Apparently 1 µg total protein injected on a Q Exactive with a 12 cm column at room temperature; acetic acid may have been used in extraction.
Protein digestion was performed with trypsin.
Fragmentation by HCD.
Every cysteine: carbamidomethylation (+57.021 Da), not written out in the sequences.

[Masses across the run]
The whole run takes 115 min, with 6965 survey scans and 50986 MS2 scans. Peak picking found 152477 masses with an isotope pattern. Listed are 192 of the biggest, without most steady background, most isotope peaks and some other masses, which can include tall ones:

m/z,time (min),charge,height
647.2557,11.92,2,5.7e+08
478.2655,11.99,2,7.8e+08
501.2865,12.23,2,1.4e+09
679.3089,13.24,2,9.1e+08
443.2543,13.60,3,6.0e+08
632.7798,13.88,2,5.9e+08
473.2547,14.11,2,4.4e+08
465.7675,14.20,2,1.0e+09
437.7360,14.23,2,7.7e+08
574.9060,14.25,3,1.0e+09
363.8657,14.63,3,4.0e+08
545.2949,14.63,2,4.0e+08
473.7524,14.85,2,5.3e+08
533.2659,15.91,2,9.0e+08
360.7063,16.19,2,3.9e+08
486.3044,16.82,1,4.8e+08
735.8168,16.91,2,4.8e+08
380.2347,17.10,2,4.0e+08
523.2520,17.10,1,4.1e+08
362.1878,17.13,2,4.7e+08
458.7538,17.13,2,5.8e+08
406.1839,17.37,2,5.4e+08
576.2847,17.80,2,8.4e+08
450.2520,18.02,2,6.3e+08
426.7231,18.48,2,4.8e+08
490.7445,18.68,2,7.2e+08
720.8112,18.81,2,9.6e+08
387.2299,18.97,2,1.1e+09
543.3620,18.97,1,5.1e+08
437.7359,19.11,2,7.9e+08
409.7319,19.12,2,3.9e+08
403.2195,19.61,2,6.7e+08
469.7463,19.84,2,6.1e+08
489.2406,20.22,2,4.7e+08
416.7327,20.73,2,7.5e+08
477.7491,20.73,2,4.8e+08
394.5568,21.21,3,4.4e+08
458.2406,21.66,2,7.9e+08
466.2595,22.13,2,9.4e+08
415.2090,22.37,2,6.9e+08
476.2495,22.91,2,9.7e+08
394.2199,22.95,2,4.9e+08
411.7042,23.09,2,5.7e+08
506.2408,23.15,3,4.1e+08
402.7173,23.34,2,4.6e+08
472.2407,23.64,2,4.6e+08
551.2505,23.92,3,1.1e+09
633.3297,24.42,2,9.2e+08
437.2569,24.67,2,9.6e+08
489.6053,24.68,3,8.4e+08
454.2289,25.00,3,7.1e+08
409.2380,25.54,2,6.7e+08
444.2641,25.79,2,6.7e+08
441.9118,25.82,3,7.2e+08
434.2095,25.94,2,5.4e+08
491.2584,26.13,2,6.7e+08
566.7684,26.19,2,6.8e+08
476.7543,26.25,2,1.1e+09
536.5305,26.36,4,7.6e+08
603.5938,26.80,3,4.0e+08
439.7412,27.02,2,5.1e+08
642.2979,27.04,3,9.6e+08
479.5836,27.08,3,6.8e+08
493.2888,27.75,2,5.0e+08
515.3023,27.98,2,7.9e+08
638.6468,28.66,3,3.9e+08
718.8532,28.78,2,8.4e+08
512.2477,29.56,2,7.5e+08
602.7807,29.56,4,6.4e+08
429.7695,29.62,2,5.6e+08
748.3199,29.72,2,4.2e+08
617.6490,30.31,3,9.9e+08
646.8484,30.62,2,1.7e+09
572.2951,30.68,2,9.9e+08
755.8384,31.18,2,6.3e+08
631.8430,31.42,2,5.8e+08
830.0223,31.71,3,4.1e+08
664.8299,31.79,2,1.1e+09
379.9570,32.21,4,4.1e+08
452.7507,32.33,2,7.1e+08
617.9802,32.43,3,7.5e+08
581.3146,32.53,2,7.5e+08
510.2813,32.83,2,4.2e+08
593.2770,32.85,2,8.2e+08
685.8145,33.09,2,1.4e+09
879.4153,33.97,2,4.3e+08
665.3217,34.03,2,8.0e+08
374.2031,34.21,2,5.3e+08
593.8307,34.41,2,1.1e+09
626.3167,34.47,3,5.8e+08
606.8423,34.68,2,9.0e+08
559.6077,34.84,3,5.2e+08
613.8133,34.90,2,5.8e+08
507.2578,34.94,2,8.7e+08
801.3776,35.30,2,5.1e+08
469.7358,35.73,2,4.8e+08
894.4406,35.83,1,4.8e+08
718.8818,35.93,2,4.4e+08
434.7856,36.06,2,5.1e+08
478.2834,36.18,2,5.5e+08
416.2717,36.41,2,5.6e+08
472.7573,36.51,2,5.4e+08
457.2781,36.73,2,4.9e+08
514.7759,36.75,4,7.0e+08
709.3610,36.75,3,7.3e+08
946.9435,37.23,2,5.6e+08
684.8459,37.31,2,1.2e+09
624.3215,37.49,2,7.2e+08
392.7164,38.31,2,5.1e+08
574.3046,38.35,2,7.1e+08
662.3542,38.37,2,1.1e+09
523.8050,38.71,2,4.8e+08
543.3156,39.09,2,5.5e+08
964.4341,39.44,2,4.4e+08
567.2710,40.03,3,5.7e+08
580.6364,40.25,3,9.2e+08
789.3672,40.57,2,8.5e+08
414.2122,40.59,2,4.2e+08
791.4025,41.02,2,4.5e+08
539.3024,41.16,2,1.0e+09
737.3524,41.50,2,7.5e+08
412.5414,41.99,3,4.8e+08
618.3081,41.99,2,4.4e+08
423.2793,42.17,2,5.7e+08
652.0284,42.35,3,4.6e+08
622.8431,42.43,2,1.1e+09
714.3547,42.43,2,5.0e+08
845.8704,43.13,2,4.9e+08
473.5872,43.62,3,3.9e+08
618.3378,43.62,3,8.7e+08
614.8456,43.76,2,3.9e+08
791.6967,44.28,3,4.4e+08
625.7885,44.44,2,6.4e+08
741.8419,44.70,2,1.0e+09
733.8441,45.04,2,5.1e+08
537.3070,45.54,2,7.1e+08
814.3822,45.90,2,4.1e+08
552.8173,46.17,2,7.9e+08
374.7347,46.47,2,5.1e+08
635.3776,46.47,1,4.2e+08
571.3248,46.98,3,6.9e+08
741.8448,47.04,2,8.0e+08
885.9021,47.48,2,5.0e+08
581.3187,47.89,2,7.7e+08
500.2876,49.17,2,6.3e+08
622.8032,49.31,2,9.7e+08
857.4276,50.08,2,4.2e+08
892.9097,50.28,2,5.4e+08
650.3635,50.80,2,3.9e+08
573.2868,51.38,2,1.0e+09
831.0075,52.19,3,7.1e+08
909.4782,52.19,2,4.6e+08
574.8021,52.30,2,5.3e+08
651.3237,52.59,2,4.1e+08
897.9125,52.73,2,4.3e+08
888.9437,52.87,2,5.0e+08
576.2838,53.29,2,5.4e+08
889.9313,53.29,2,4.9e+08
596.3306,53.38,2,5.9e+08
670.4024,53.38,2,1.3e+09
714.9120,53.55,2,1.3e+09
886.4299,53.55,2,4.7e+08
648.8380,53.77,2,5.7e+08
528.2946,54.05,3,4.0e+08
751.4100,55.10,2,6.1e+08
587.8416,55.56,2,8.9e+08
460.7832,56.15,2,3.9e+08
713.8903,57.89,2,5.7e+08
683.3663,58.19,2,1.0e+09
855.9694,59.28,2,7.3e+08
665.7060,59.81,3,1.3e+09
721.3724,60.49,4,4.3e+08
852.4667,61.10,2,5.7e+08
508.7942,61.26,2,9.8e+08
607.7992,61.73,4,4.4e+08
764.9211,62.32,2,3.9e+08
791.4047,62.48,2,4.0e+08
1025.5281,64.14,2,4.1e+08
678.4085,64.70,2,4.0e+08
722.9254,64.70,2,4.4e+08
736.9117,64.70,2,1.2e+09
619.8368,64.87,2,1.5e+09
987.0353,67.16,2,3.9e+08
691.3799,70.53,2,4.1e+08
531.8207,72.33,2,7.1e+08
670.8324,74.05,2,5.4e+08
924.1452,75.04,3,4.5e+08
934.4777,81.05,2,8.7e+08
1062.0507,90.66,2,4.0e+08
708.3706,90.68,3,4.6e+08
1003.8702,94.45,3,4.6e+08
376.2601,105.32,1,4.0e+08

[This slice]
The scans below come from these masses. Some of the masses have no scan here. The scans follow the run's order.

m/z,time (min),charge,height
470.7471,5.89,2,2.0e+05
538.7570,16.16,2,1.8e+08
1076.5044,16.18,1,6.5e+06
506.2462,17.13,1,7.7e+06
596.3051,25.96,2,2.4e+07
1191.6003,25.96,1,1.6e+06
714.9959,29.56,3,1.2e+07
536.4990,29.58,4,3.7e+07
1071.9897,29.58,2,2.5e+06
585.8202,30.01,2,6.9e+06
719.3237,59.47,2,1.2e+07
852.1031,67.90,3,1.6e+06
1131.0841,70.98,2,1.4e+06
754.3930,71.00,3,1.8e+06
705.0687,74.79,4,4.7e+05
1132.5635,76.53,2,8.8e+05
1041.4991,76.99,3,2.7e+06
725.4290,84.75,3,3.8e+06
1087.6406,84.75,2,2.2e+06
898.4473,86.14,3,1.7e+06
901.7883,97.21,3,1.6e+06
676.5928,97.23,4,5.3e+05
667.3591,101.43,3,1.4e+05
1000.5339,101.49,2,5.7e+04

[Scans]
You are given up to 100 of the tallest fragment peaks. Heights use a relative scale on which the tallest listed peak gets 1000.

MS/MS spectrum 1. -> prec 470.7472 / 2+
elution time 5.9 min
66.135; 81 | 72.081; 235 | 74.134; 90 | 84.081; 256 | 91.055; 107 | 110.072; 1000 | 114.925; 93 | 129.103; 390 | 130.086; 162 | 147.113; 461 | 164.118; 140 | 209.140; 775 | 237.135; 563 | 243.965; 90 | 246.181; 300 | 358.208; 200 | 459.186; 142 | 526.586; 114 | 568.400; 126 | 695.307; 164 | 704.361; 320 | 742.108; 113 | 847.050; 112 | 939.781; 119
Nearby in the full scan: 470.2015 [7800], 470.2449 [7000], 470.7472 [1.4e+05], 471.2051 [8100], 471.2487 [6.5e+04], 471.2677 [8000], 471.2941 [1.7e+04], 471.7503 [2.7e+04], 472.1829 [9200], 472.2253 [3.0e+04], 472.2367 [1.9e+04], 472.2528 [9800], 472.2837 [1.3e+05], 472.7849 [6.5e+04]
Identified fragments:
* 147.113 = y1
* 246.181 = y2
* 704.361 = y6
* 237.135 = b2
* 695.307 = b6
* 129.103 = y1-H2O
* 130.086 = y1-NH3
* 209.140 = a2
* 459.186 = int(TNQD)
* 72.081 = immonium V
* 84.081 = immonium K-NH3
* 110.072 = immonium H
Proposed sequence: HVTNQDVK 0.90

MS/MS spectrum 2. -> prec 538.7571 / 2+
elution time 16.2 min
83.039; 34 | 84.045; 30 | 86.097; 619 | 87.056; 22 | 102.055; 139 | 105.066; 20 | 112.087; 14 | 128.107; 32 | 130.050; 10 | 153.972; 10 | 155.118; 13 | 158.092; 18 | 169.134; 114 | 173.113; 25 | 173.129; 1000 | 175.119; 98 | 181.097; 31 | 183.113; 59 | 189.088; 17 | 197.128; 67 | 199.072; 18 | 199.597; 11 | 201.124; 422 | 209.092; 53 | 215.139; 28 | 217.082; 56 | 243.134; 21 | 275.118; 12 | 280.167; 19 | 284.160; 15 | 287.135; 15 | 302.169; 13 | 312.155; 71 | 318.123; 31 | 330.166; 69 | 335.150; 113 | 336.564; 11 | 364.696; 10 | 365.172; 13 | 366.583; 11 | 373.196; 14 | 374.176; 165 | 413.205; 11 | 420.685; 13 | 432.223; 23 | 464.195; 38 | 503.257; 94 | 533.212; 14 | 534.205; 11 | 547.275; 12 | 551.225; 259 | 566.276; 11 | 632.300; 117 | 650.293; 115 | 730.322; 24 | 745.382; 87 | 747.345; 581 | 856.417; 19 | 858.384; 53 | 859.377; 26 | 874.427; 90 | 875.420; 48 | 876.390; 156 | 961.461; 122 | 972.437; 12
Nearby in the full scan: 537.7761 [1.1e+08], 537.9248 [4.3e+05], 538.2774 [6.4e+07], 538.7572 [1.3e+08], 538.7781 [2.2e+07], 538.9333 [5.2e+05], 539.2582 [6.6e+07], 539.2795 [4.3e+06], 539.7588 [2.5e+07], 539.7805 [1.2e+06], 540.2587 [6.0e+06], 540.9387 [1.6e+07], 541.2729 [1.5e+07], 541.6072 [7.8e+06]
Identified fragments:
* 175.119 = y1
* 335.150 = y2
* 464.195 = y3
* 551.225 = y4
* 650.293 = y5
* 747.345 = y6
* 374.176 = y6^2+
* 876.390 = y7
* 201.124 = b2
* 330.166 = b3
* 158.092 = y1-NH3
* 318.123 = y2-NH3
* 533.212 = y4-H2O
* 730.322 = y6-NH3
* 365.172 = y6-H2O^2+
* 858.384 = y7-H2O
* 972.437 = y8-NH3
* 183.113 = b2-H2O
* 312.155 = b3-H2O
* 173.129 = a2
* 302.169 = a3
* 169.134 = int(PV-CO)
* 189.088 = int(SE-CO)
* 197.128 = int(PV)
* 199.072 = int(SE-H2O)
* 215.139 = int(IE-CO)
* 217.082 = int(SE)
* 243.134 = int(IE)
* 284.160 = int(PVS)
* 413.205 = int(EPVS)
* 84.045 = immonium E-H2O
* 86.097 = immonium L/I
* 102.055 = immonium E
* 112.087 = immonium R-NH3
Proposed sequence: SIEPVSECR 0.99

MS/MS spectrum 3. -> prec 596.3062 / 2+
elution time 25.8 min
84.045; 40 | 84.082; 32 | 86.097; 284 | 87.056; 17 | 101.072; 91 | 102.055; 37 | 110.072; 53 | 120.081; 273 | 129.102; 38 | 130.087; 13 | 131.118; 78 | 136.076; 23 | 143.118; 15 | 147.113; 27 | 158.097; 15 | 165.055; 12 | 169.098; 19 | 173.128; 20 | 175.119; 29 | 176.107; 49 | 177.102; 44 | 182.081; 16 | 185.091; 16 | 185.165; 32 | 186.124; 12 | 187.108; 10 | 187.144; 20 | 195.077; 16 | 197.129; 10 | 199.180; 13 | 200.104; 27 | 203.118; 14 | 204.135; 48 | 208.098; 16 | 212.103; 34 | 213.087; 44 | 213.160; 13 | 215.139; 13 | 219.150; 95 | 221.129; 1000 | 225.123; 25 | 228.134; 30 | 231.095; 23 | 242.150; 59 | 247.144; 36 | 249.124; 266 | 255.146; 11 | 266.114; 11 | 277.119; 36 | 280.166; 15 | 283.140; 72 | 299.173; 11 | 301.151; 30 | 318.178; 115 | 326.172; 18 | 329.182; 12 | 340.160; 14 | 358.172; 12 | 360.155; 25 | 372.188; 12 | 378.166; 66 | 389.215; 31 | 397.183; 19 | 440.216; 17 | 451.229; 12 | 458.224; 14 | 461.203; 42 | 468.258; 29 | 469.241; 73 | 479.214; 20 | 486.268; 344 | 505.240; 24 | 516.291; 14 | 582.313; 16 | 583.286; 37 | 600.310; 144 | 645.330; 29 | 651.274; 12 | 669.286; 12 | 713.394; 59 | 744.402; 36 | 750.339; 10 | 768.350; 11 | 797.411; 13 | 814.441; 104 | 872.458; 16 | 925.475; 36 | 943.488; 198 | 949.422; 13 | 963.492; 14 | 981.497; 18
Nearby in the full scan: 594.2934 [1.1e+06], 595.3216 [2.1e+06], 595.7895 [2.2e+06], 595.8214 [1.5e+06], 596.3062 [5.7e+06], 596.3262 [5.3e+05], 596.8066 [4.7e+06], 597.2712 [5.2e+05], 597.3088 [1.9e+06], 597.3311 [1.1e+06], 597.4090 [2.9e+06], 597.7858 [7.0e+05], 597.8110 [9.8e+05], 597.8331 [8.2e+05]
Identified fragments:
* 147.113 = y1
* 204.135 = y2
* 318.178 = y3
* 389.215 = y4
* 486.268 = y5
* 600.310 = y6
* 713.394 = y7
* 814.441 = y8
* 943.488 = y9
* 249.124 = b2
* 378.166 = b3
* 479.214 = b4
* 129.102 = y1-H2O
* 130.087 = y1-NH3
* 186.124 = y2-H2O
* 187.108 = y2-NH3
* 301.151 = y3-NH3
* 372.188 = y4-NH3
* 469.241 = y5-NH3
* 583.286 = y6-NH3
* 797.411 = y8-NH3
* 925.475 = y9-H2O
* 360.155 = b3-H2O
* 461.203 = b4-H2O
* 221.129 = a2
* 169.098 = int(PA)
* 187.144 = int(TI-CO)
* 197.129 = int(TI-H2O)
* 212.103 = int(NP)
* 213.087 = int(ET-H2O)
* 215.139 = int(TI)
* 228.134 = int(IN)
* 231.095 = int(ET)
* 277.119 = int(FE)
* 283.140 = int(NPA)
* 329.182 = int(TIN)
* 340.160 = int(PANG)
* 397.183 = int(NPAN)
* 458.224 = int(ETIN)
* 84.045 = immonium E-H2O
* 84.082 = immonium K-NH3
* 86.097 = immonium L/I
* 87.056 = immonium N
* 102.055 = immonium E
* 120.081 = immonium F
Proposed sequence: TFETINPANGK 0.99

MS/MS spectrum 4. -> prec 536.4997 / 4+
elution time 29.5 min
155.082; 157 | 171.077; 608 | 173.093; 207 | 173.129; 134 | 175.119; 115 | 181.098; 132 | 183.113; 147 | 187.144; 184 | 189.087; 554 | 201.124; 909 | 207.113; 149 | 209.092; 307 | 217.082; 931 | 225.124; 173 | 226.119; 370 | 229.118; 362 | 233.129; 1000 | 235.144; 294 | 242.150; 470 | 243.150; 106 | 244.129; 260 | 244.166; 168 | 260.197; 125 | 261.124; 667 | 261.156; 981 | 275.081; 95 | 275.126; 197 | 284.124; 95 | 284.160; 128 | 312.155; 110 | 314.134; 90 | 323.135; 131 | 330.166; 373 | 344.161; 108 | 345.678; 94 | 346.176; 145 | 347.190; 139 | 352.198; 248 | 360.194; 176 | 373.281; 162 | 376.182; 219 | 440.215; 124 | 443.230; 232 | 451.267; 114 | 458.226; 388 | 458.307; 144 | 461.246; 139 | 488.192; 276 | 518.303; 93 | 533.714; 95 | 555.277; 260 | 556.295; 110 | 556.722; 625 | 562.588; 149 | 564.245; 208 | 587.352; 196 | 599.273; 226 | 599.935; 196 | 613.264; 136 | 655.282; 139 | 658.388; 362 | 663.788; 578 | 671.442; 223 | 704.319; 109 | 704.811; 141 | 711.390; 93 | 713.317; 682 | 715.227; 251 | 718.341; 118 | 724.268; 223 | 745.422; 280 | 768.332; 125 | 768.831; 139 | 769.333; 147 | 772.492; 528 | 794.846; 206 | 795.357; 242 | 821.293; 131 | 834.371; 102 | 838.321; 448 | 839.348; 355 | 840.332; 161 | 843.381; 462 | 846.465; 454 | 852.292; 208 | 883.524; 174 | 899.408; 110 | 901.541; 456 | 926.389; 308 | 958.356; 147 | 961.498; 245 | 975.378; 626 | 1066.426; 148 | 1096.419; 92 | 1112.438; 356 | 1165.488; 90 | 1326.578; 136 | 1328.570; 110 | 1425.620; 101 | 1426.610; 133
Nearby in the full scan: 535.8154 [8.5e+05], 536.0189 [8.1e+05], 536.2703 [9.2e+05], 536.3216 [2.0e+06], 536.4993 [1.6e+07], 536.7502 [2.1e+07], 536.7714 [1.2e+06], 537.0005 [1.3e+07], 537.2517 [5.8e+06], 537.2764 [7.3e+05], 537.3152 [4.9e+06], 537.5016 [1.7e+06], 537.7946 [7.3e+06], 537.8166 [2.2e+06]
Identified fragments:
* 261.156 = y2
* 376.182 = y3
* 564.245 = y5
* 724.268 = y6
* 838.321 = y7
* 975.378 = y8
* 488.192 = y8^2+
* 1112.438 = y9
* 556.722 = y9^2+
* 613.264 = y10^2+
* 1326.578 = y11
* 663.788 = y11^2+
* 713.317 = y12^2+
* 794.846 = y13^2+
* 843.381 = y14^2+
* 562.588 = y14^3+
* 217.082 = b2
* 330.166 = b3
* 458.226 = b4
* 555.277 = b5
* 718.341 = b6
* 244.129 = y2-NH3
* 821.293 = y7-NH3
* 958.356 = y8-NH3
* 704.319 = y12-H2O^2+
* 704.811 = y12-NH3^2+
* 834.371 = y14-H2O^2+
* 312.155 = b3-H2O
* 440.215 = b4-H2O
* 189.087 = a2
* 352.198 = int(TIH)
* 360.194 = int(PYV)
* 451.267 = int(VTIH)
Proposed sequence: TDIQPYVTIHHNCGMDNK 0.99

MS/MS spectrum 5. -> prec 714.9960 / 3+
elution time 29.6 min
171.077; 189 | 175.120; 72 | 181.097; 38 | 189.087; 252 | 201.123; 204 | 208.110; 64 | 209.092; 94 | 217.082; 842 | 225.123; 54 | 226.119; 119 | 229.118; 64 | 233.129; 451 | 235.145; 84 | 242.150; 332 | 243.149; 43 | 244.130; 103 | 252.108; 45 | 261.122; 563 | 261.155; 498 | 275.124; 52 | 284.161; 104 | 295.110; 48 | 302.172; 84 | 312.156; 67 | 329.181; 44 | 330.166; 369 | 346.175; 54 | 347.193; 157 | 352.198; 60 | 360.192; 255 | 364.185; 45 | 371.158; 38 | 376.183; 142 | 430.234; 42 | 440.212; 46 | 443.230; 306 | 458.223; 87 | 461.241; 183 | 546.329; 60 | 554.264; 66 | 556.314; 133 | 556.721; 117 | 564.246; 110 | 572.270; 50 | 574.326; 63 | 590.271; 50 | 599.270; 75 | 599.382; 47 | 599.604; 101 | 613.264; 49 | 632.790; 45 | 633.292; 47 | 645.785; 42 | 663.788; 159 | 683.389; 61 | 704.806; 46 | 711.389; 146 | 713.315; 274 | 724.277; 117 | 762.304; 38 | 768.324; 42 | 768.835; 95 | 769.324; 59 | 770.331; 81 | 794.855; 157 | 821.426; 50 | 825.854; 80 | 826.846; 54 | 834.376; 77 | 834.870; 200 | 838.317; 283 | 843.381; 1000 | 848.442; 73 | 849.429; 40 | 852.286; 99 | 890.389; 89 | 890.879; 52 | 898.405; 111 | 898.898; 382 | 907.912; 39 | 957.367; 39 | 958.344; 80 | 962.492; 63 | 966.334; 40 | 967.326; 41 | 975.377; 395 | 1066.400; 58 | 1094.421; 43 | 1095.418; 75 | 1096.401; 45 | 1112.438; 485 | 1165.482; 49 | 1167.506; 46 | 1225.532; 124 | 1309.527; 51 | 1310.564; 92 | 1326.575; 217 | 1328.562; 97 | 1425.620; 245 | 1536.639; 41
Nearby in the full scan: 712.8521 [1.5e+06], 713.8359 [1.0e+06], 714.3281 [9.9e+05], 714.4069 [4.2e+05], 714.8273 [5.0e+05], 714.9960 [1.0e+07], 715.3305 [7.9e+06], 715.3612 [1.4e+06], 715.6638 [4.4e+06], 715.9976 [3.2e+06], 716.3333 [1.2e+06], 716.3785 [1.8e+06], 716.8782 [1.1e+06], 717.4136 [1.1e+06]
Same neutral mass as scan 4, at another charge and at about the same time. Recurring here: that scan's y9, y9^2+, y10^2+, y11, y11^2+, y12^2+, y13^2+ and y14^2+.
Identified fragments:
* 261.155 = y2
* 376.183 = y3
* 564.246 = y5
* 724.277 = y6
* 838.317 = y7
* 975.377 = y8
* 1112.438 = y9
* 556.721 = y9^2+
* 1225.532 = y10
* 613.264 = y10^2+
* 1326.575 = y11
* 663.788 = y11^2+
* 1425.620 = y12
* 713.315 = y12^2+
* 794.855 = y13^2+
* 843.381 = y14^2+
* 217.082 = b2
* 330.166 = b3
* 458.223 = b4
* 244.130 = y2-NH3
* 957.367 = y8-H2O
* 958.344 = y8-NH3
* 1094.421 = y9-H2O
* 1095.418 = y9-NH3
* 1309.527 = y11-NH3
* 704.806 = y12-NH3^2+
* 834.376 = y14-H2O^2+
* 834.870 = y14-NH3^2+
* 898.405 = y15-H2O^2+
* 898.898 = y15-NH3^2+
* 312.156 = b3-H2O
* 440.212 = b4-H2O
* 189.087 = a2
* 302.172 = a3
* 201.123 = int(VT)
* 226.119 = int(QP)
* 229.118 = int(DI)
* 233.129 = int(PY-CO)
* 242.150 = int(IQ)
* 252.108 = int(HN)
* 261.122 = int(PY)
* 275.124 = int(HH)
* 346.175 = int(YVT-H2O)
* 352.198 = int(TIH)
* 360.192 = int(PYV)
* 364.185 = int(YVT)
* 461.241 = int(PYVT)
* 574.326 = int(PYVTI)
Proposed sequence: TDIQPYVTIHHNCGMDNK 0.99

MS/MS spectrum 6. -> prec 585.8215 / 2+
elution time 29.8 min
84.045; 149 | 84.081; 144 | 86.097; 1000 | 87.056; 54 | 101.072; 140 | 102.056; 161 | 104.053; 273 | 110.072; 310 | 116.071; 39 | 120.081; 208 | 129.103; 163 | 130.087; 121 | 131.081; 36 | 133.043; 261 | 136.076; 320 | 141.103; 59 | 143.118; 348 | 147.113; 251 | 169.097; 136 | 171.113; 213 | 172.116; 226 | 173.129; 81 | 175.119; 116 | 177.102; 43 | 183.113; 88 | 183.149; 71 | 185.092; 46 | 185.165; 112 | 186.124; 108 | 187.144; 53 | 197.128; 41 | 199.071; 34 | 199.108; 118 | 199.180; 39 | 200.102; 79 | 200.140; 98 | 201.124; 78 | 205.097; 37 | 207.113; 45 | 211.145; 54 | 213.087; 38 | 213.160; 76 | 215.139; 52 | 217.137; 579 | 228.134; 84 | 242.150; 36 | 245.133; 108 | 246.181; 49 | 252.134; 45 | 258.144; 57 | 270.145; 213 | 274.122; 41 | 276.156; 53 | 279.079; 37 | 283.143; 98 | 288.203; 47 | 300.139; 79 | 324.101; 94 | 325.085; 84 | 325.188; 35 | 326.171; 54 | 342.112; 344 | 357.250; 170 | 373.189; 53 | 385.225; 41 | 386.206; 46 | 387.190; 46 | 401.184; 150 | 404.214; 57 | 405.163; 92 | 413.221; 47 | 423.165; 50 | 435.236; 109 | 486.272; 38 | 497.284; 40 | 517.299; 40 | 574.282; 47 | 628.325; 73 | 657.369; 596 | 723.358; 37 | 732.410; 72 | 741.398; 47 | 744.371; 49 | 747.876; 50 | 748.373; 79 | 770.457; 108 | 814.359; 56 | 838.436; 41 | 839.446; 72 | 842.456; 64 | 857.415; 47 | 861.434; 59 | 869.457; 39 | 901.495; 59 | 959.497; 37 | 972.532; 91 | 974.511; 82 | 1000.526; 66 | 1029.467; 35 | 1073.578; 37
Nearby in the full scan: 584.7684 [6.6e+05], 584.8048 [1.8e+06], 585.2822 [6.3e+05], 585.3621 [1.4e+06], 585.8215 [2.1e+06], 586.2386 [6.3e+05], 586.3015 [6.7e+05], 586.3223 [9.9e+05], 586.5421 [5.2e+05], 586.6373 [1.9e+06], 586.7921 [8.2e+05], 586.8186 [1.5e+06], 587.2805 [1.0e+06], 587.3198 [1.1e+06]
Identified fragments:
* 147.113 = y1
* 246.181 = y2
* 497.284 = y4
* 628.325 = y5
* 842.456 = y7
* 1000.526 = y9
* 171.113 = b2
* 228.134 = b3
* 129.103 = y1-H2O
* 130.087 = y1-NH3
* 413.221 = y7-NH3^2+
* 143.118 = a2
* 200.140 = a3
* 84.081 = immonium K-NH3
* 86.097 = immonium L/I
* 87.056 = immonium N
* 104.053 = immonium M
* 110.072 = immonium H
Proposed sequence: GIGTTLMNHVK 0.99
Probable second peptide in the scan: TPAMIPASVQR (2+), giving y1 175.119, b2 199.108, b3 270.145, b4 401.184, y6 657.369, y7 770.457, y8 901.495, y9 972.532

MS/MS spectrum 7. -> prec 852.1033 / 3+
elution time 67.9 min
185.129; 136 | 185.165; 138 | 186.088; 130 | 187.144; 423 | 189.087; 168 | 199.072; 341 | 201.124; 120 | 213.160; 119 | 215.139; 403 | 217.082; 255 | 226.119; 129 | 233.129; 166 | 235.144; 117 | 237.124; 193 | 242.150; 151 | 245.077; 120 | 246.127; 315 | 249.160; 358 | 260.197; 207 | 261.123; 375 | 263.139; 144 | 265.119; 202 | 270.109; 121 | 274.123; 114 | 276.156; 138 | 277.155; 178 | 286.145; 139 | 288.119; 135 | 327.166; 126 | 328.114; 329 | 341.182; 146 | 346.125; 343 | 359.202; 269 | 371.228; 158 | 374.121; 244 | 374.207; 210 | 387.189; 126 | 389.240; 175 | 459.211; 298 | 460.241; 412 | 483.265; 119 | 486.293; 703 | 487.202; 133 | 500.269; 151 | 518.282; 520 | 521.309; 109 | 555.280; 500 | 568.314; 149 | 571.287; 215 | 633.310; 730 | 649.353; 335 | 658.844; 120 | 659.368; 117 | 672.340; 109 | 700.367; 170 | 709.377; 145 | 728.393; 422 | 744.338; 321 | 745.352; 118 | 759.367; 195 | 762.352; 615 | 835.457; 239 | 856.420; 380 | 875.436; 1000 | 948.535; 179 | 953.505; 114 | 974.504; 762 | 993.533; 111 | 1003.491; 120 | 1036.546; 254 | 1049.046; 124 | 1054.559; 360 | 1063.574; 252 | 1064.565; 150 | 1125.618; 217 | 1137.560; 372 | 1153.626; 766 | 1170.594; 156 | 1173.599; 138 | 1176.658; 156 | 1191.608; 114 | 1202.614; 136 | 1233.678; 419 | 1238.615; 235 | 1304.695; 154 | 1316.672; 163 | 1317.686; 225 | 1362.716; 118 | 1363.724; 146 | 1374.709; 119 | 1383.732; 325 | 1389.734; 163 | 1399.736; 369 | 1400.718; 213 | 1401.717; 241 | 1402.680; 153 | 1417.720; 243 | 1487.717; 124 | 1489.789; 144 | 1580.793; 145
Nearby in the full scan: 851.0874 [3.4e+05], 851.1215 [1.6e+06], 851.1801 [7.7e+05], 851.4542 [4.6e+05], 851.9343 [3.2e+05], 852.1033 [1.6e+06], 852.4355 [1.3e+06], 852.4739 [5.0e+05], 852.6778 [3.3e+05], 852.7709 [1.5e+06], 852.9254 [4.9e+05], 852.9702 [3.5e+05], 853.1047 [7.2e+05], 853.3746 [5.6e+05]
Identified fragments:
* 260.197 = y2
* 389.240 = y3
* 518.282 = y4
* 633.310 = y5
* 762.352 = y6
* 875.436 = y7
* 974.504 = y8
* 1137.560 = y9
* 1238.615 = y10
* 217.082 = b2
* 346.125 = b3
* 459.211 = b4
* 728.393 = b6
* 953.505 = b8
* 1054.559 = b9
* 1153.626 = b10
* 658.844 = b11^2+
* 1417.720 = b12
* 709.377 = b12^2+
* 1580.793 = b13
* 371.228 = y3-H2O
* 500.269 = y4-H2O
* 744.338 = y6-H2O
* 856.420 = y14-H2O^2+
* 199.072 = b2-H2O
* 328.114 = b3-H2O
* 1036.546 = b9-H2O
* 568.314 = b10-H2O^2+
* 1400.718 = b12-NH3
* 700.367 = b12-H2O^2+
* 189.087 = a2
* 1389.734 = a12
* 185.165 = int(VL-CO)
* 201.124 = int(TV)
* 213.160 = int(VL)
* 226.119 = int(PQ)
* 235.144 = int(VY-CO)
* 237.124 = int(YT-CO)
* 245.077 = int(EN[+0.9840])
* 263.139 = int(VY)
* 265.119 = int(YT)
* 327.166 = int(PQT)
* 374.121 = int(EN[+0.9840]E)
* 483.265 = int(RPQT)
* 487.202 = int(LEN[+0.9840]E)
* 1401.717 = b12-NH3 isotope
Proposed sequence: DTELIRPQTVYTYVLEN[+0.9840]EELK 0.99

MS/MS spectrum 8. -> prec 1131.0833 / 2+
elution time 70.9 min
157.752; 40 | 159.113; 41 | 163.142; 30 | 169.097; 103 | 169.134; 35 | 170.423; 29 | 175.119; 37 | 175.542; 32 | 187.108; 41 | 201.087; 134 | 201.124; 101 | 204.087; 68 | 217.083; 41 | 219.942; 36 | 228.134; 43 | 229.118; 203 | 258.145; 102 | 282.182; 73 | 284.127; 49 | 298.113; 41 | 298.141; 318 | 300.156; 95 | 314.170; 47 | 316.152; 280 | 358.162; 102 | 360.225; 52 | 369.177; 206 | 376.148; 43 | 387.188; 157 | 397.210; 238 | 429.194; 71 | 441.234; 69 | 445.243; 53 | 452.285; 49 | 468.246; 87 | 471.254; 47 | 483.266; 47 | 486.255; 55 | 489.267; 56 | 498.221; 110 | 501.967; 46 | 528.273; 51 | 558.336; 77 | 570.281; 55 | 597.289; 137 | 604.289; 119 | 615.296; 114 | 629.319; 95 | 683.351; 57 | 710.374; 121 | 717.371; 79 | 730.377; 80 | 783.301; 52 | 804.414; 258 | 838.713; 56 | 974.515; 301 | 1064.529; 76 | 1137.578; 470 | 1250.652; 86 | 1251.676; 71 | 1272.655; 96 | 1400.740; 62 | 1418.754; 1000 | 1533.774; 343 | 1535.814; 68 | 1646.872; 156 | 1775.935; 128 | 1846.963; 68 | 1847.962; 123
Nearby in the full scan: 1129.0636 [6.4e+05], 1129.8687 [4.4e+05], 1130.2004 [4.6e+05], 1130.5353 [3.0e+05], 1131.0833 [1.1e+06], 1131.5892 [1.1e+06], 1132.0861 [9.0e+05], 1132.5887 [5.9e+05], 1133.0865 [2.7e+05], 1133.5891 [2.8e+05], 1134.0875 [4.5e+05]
Identified fragments:
* 360.225 = y3
* 489.267 = y4
* 604.289 = y5
* 717.371 = y6
* 804.414 = y7
* 974.515 = y9
* 1137.578 = y10
* 1250.652 = y11
* 1418.754 = y13
* 1533.774 = y14
* 1646.872 = y15
* 1775.935 = y16
* 1846.963 = y17
* 229.118 = b2
* 316.152 = b3
* 486.255 = b5
* 615.296 = b6
* 471.254 = y4-H2O
* 1400.740 = y13-H2O
* 298.141 = b3-H2O
* 397.210 = b4-H2O
* 468.246 = b5-H2O
* 597.289 = b6-H2O
* 710.374 = b7-H2O
* 201.124 = a2
* 159.113 = int(SV-CO)
* 169.097 = int(PA)
* 187.108 = int(SV)
* 201.087 = int(AE)
* 217.083 = int(ES)
* 258.145 = int(SVA)
* 282.182 = int(PAI)
* 300.156 = int(VAE)
* 314.170 = int(AEL)
* 358.162 = int(ELD)
* 387.188 = int(ESVA)
* 429.194 = int(AELD)
* 445.243 = int(PAIY)
* 1847.962 = y17 isotope
Proposed sequence: VESVAELDPAIYGLSLDENVK 0.99

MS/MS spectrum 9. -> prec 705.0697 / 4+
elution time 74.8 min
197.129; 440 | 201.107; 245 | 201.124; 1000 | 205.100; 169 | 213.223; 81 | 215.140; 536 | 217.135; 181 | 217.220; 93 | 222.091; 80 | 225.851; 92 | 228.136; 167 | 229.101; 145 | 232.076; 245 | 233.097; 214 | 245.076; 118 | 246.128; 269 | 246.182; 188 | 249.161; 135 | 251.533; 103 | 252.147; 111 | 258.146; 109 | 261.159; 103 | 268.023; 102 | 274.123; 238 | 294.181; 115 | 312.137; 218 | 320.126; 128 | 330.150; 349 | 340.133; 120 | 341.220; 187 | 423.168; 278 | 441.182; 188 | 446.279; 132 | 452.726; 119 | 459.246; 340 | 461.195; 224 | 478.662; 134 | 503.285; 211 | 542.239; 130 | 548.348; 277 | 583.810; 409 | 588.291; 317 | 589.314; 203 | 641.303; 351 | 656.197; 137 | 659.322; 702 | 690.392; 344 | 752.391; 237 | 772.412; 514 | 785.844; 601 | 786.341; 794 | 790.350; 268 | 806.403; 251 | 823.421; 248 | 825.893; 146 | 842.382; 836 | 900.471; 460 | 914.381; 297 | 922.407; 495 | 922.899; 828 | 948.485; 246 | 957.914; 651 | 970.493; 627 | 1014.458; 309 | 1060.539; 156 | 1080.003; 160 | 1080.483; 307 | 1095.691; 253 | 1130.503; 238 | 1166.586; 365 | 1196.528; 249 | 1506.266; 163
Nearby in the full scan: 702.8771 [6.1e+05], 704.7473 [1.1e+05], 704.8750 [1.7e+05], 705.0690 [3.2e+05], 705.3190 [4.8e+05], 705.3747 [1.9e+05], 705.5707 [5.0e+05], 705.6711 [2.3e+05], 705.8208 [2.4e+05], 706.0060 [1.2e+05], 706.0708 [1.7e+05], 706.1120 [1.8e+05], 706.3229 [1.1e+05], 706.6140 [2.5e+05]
Identified fragments:
* 459.246 = y3
* 588.291 = y4
* 659.322 = y5
* 772.412 = y6
* 258.146 = y6^3+
* 900.471 = y7
* 641.303 = y10^2+
* 785.844 = y12^2+
* 842.382 = y13^2+
* 922.407 = y14^2+
* 957.914 = y15^2+
* 1014.458 = y16^2+
* 1130.503 = y18^2+
* 201.124 = b2
* 790.350 = b7
* 312.137 = int(PMT-H2O)
* 330.150 = int(PMT)
* 786.341 = y12^2+ isotope
Proposed sequence: TVEPMTMIACLCEDEHQIAEFHR 0.99

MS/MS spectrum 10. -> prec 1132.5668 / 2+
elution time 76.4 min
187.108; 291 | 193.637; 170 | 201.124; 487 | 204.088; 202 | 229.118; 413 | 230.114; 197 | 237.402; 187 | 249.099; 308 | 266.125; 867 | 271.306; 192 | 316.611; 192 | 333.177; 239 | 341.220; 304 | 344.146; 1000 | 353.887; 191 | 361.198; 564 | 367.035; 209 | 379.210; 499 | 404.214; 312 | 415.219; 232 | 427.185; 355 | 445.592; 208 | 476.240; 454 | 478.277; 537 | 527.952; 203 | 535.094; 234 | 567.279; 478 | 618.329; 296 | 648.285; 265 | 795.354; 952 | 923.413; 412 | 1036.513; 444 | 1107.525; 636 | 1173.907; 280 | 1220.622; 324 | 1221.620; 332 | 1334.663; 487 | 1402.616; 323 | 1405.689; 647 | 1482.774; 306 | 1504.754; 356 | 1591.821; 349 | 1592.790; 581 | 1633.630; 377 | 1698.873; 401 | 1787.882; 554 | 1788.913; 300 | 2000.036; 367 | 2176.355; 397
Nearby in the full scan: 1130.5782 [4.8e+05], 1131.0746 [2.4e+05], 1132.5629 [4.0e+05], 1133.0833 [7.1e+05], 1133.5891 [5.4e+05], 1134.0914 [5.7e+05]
Identified fragments:
* 476.240 = y4
* 648.285 = y6
* 795.354 = y7
* 923.413 = y8
* 1036.513 = y9
* 1107.525 = y10
* 1220.622 = y11
* 1334.663 = y12
* 1405.689 = y13
* 1504.754 = y14
* 1591.821 = y15
* 229.118 = b2
* 344.146 = b3
* 1787.882 = b17
* 201.124 = a2
* 187.108 = int(SV)
* 230.114 = int(TQ)
* 1221.620 = y11 isotope
Proposed sequence: VEDVTQSVANLALQFGDDDVK via the M+1 peak 0.99

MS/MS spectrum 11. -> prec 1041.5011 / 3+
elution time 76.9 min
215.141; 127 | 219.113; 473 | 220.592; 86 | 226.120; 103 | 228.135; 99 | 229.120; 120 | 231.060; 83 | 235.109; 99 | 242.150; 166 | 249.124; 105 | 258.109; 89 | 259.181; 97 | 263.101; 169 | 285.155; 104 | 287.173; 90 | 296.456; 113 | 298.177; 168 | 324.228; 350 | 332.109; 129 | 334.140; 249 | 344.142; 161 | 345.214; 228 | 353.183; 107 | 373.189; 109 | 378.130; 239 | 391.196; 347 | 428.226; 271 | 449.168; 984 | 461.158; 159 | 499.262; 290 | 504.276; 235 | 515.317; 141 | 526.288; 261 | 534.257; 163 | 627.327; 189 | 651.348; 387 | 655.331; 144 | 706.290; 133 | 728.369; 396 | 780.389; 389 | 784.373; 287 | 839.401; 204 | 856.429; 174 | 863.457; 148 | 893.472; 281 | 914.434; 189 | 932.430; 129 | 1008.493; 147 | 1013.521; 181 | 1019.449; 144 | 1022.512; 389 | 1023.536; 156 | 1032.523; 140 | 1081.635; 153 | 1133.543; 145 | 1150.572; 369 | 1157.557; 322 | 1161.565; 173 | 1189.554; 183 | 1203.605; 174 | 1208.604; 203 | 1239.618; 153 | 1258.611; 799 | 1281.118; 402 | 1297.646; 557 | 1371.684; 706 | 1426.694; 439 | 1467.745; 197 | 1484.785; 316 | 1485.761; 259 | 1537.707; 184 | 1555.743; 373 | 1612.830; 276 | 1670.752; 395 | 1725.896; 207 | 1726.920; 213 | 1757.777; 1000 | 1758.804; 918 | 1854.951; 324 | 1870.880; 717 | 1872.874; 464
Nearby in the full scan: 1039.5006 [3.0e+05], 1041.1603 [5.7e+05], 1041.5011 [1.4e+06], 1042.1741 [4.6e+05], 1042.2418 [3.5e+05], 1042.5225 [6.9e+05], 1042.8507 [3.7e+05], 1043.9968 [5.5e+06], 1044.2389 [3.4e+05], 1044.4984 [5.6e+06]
Identified fragments:
* 428.226 = y4
* 499.262 = y5
* 627.327 = y6
* 728.369 = y7
* 856.429 = y8
* 1157.557 = y11
* 1258.611 = y12
* 1371.684 = y13
* 1484.785 = y14
* 1612.830 = y15
* 1725.896 = y16
* 863.457 = y16^2+
* 1854.951 = y17
* 219.113 = b2
* 334.140 = b3
* 449.168 = b4
* 839.401 = y8-NH3
* 1467.745 = y14-NH3
* 332.109 = int(TDD)
* 344.142 = int(DDI)
* 378.130 = int(FDD)
Proposed sequence: AFDDIGSTDDMVELQIITDSVQTQAGSHK via the M+1 peak 0.99

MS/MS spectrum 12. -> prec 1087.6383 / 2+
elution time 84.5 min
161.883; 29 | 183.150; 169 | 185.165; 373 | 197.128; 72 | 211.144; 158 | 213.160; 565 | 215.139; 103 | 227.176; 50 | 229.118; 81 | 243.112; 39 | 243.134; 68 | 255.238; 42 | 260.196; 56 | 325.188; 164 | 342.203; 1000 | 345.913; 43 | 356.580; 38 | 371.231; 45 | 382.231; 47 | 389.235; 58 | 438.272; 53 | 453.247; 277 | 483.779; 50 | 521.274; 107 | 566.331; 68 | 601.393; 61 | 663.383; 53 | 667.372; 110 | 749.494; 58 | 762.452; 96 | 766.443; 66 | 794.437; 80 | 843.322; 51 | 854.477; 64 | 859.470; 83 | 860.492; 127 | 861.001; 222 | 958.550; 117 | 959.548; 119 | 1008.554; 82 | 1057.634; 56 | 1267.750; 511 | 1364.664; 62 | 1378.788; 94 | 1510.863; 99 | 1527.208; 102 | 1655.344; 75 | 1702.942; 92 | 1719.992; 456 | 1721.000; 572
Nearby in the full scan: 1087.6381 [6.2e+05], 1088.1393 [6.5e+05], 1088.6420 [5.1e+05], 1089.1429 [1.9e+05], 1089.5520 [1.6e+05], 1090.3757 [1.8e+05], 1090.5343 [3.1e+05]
Identified fragments:
* 260.196 = y2
* 389.235 = y3
* 601.393 = y5
* 859.470 = y7
* 958.550 = y8
* 1057.634 = y9
* 1267.750 = y11
* 1719.992 = y15
* 860.492 = y15^2+
* 213.160 = b2
* 342.203 = b3
* 371.231 = y3-H2O
* 1378.788 = y12-NH3
* 1702.942 = y15-NH3
* 762.452 = b7-NH3
* 185.165 = a2
* 183.150 = int(IP-CO)
* 211.144 = int(IP)
* 215.139 = int(EI-CO)
* 229.118 = int(VE)
* 243.134 = int(EI)
* 325.188 = int(PLN)
* 438.272 = int(IPLN)
* 453.247 = int(PLNQ)
* 663.383 = int(PLNQPL)
* 667.372 = int(PLVVEE)
* 861.001 = y15^2+ isotope
* 959.548 = y8 isotope
* 1721.000 = y15 isotope
Proposed sequence: IVEIPLNQPLVVEEVIELK 0.99

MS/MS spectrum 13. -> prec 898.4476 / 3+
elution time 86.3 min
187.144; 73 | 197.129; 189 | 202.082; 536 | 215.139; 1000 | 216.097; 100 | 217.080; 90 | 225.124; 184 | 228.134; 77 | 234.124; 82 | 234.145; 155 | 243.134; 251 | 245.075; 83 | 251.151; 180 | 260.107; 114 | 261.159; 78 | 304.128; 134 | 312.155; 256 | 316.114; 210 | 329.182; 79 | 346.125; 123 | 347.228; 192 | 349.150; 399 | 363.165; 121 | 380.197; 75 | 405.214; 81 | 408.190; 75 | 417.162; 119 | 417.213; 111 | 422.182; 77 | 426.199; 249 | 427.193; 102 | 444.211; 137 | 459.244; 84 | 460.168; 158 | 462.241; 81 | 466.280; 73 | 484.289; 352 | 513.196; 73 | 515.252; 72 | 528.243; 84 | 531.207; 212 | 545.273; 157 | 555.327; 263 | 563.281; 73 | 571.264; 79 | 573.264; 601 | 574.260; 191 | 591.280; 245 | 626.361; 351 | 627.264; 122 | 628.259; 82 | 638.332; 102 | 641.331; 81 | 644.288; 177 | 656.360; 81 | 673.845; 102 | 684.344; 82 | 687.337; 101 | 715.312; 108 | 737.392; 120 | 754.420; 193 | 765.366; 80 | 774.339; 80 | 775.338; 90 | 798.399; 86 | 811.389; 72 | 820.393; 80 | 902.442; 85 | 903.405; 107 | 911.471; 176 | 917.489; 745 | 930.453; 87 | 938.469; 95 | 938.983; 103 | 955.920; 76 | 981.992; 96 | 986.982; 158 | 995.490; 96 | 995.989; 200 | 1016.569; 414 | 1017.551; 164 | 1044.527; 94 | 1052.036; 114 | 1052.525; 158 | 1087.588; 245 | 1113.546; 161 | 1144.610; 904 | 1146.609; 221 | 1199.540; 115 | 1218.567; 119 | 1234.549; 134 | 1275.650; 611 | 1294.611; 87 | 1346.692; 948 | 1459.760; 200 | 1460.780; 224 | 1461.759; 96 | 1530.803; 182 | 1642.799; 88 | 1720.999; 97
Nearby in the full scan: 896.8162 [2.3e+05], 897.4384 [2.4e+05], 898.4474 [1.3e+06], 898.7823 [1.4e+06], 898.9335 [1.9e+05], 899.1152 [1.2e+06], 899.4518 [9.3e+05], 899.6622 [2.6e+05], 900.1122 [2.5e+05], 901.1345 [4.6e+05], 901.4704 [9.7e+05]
Identified fragments:
* 234.145 = y2
* 347.228 = y3
* 484.289 = y4
* 555.327 = y5
* 626.361 = y6
* 754.420 = y7
* 917.489 = y8
* 459.244 = y8^2+
* 1016.569 = y9
* 1087.588 = y10
* 1144.610 = y11
* 1275.650 = y12
* 638.332 = y12^2+
* 1346.692 = y13
* 673.845 = y13^2+
* 1459.760 = y14
* 1530.803 = y15
* 938.469 = y18^2+
* 995.490 = y19^2+
* 1052.036 = y20^2+
* 243.134 = b2
* 444.211 = b4
* 591.280 = b5
* 1234.549 = b11
* 466.280 = y4-H2O
* 737.392 = y7-NH3
* 986.982 = y19-NH3^2+
* 225.124 = b2-H2O
* 312.155 = b3-H2O
* 426.199 = b4-H2O
* 573.264 = b5-H2O
* 574.260 = b5-NH3
* 687.337 = b6-NH3
* 902.442 = b8-NH3
* 215.139 = a2
* 563.281 = a5
* 202.082 = int(SN)
* 216.097 = int(NT)
* 217.080 = int(TD)
* 228.134 = int(LN)
* 245.075 = int(DE)
* 251.151 = int(HL)
* 260.107 = int(AMG)
* 261.159 = int(FL)
* 316.114 = int(DEA)
* 329.182 = int(LNT)
* 346.125 = int(TDE)
* 349.150 = int(SNF)
* 363.165 = int(YQA)
* 417.162 = int(TDEA)
* 460.168 = int(NTDE)
* 995.989 = y19^2+ isotope
Proposed sequence: EISNFLNTDEAIAMGAVYQAAHLSK 0.99

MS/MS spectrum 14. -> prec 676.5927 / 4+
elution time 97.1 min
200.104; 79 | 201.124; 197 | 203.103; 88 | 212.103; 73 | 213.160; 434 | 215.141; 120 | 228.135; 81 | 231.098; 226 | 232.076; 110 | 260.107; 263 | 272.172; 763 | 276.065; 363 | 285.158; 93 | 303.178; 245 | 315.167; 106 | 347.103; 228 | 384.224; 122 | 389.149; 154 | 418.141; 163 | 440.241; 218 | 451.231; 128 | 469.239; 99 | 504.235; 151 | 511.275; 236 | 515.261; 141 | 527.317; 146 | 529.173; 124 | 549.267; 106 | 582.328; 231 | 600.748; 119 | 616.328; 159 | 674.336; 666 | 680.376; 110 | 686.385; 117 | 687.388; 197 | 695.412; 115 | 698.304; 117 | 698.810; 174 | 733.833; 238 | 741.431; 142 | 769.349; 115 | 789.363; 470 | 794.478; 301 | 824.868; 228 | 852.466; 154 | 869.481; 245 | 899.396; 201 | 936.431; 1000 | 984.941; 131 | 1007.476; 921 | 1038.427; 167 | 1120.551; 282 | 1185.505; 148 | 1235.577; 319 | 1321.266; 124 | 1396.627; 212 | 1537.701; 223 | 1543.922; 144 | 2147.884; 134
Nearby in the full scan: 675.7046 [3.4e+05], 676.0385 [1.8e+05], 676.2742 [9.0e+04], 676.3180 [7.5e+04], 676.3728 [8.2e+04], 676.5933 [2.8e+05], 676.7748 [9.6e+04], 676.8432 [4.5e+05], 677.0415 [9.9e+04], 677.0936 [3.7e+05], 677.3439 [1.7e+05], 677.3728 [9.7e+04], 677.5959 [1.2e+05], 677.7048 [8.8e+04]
Identified fragments:
* 303.178 = y2
* 440.241 = y3
* 511.275 = y4
* 674.336 = y5
* 789.363 = y6
* 936.431 = y7
* 1007.476 = y8
* 504.235 = y8^2+
* 1120.551 = y9
* 1235.577 = y10
* 698.304 = y11^2+
* 733.833 = y12^2+
* 1537.701 = y13
* 769.349 = y13^2+
* 213.160 = b2
* 527.317 = b6
* 794.478 = b9
* 824.868 = y14-NH3^2+
* 200.104 = int(QA)
* 201.124 = int(LS)
* 212.103 = int(GGP)
* 232.076 = int(AC)
* 260.107 = int(MQ)
* 276.065 = int(CD)
* 315.167 = int(LSGG)
* 347.103 = int(ACD)
* 389.149 = int(CDI)
* 418.141 = int(AACD)
* 698.810 = y11^2+ isotope
Proposed sequence: LVLSGGPLGLMQAACDIAFDYAHQR 0.99

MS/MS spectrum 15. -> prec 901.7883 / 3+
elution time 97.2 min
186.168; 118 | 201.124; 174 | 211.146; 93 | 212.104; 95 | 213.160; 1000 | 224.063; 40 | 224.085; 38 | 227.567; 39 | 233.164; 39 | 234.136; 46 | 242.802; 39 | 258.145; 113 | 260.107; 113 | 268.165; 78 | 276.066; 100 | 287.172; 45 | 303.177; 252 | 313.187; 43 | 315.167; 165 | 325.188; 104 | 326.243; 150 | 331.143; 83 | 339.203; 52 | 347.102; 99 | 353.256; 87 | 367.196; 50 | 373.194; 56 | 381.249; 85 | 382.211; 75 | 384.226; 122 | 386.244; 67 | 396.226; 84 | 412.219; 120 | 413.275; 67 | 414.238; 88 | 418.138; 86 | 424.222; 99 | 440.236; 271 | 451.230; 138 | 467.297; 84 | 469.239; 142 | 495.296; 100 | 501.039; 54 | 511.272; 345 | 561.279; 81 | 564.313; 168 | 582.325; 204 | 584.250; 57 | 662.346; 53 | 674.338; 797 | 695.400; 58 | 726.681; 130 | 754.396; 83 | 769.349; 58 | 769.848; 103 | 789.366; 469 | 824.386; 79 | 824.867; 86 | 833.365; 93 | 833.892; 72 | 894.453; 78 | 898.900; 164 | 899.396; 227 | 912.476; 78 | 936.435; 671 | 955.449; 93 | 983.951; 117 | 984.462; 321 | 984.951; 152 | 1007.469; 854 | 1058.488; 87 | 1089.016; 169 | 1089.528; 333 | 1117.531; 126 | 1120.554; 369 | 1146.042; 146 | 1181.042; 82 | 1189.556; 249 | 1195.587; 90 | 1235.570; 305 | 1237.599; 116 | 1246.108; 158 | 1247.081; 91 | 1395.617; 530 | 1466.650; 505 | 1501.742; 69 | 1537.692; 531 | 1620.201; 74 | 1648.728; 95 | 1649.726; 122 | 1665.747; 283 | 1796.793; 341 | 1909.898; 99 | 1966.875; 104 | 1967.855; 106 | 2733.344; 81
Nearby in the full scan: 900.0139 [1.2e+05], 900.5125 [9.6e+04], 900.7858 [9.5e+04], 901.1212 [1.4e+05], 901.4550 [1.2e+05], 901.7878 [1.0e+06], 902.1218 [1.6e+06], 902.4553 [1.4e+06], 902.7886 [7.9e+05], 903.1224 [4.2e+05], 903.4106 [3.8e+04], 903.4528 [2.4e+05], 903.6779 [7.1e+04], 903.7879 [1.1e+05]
Same neutral mass as scan 14, in a different charge state and at about the same time. The peaks in common include that scan's y5, y6, y7, y8, y9, y10, y13 and y13^2+.
Identified fragments:
* 303.177 = y2
* 440.236 = y3
* 511.272 = y4
* 674.338 = y5
* 789.366 = y6
* 936.435 = y7
* 1007.469 = y8
* 1120.554 = y9
* 1235.570 = y10
* 1395.617 = y11
* 1466.650 = y12
* 1537.692 = y13
* 769.349 = y13^2+
* 1665.747 = y14
* 833.365 = y14^2+
* 1796.793 = y15
* 898.900 = y15^2+
* 1909.898 = y16
* 955.449 = y16^2+
* 1966.875 = y17
* 983.951 = y17^2+
* 1089.016 = y19^2+
* 1117.531 = y20^2+
* 1146.042 = y21^2+
* 1189.556 = y22^2+
* 1246.108 = y23^2+
* 213.160 = b2
* 326.243 = b3
* 413.275 = b4
* 1648.728 = y14-NH3
* 824.386 = y14-H2O^2+
* 824.867 = y14-NH3^2+
* 1181.042 = y22-NH3^2+
* 1237.599 = y23-NH3^2+
* 201.124 = int(LS)
* 211.146 = int(PL)
* 212.104 = int(GGP)
* 258.145 = int(LSG)
* 260.107 = int(MQ)
* 268.165 = int(GPL)
* 276.066 = int(CD)
* 315.167 = int(LSGG)
* 325.188 = int(GGPL)
* 331.143 = int(MQA)
* 347.102 = int(ACD)
* 373.194 = int(LMQ)
* 381.249 = int(PLGL)
* 418.138 = int(AACD)
* 769.848 = y13^2+ isotope
* 899.396 = y15^2+ isotope
* 1649.726 = y14-NH3 isotope
Proposed sequence: LVLSGGPLGLMQAACDIAFDYAHQR 0.99

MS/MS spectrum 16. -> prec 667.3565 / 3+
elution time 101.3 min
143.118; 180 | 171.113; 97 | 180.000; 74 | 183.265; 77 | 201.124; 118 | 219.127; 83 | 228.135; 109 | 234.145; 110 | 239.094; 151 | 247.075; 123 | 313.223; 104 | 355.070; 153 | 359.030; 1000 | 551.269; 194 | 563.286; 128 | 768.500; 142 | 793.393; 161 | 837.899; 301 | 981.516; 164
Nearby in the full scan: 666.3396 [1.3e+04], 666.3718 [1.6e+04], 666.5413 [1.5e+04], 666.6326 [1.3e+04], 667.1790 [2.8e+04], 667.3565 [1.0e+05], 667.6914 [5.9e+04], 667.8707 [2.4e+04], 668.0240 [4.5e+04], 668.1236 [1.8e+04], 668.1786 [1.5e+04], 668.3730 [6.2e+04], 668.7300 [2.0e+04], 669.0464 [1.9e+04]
Identified fragments:
* 234.145 = y2
* 551.269 = y4
* 793.393 = y6
* 171.113 = b2
* 228.135 = b3
* 143.118 = a2
Proposed sequence: GLGLVPNTVQEVLEWMSK 0.90

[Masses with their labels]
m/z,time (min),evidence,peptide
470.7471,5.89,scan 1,HVTNQDVK
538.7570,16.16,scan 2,SIEPVSECR
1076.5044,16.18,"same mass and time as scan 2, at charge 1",SIEPVSECR
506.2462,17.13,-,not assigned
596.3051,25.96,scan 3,TFETINPANGK
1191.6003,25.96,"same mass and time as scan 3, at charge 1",TFETINPANGK
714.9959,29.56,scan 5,TDIQPYVTIHHNCGMDNK
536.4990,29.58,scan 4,TDIQPYVTIHHNCGMDNK
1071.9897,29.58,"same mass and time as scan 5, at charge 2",TDIQPYVTIHHNCGMDNK
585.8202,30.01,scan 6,GIGTTLMNHVK
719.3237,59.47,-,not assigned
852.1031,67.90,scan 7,DTELIRPQTVYTYVLEN[+0.9840]EELK
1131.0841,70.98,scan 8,VESVAELDPAIYGLSLDENVK
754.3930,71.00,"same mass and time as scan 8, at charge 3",VESVAELDPAIYGLSLDENVK
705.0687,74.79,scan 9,TVEPMTMIACLCEDEHQIAEFHR
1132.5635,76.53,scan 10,VEDVTQSVANLALQFGDDDVK via the M+1 peak
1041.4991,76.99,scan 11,AFDDIGSTDDMVELQIITDSVQTQAGSHK via the M+1 peak
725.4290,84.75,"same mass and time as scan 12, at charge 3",IVEIPLNQPLVVEEVIELK
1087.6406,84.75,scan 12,IVEIPLNQPLVVEEVIELK
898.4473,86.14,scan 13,EISNFLNTDEAIAMGAVYQAAHLSK
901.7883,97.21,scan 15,LVLSGGPLGLMQAACDIAFDYAHQR
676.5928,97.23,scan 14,LVLSGGPLGLMQAACDIAFDYAHQR
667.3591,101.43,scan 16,GLGLVPNTVQEVLEWMSK
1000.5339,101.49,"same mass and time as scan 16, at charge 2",GLGLVPNTVQEVLEWMSK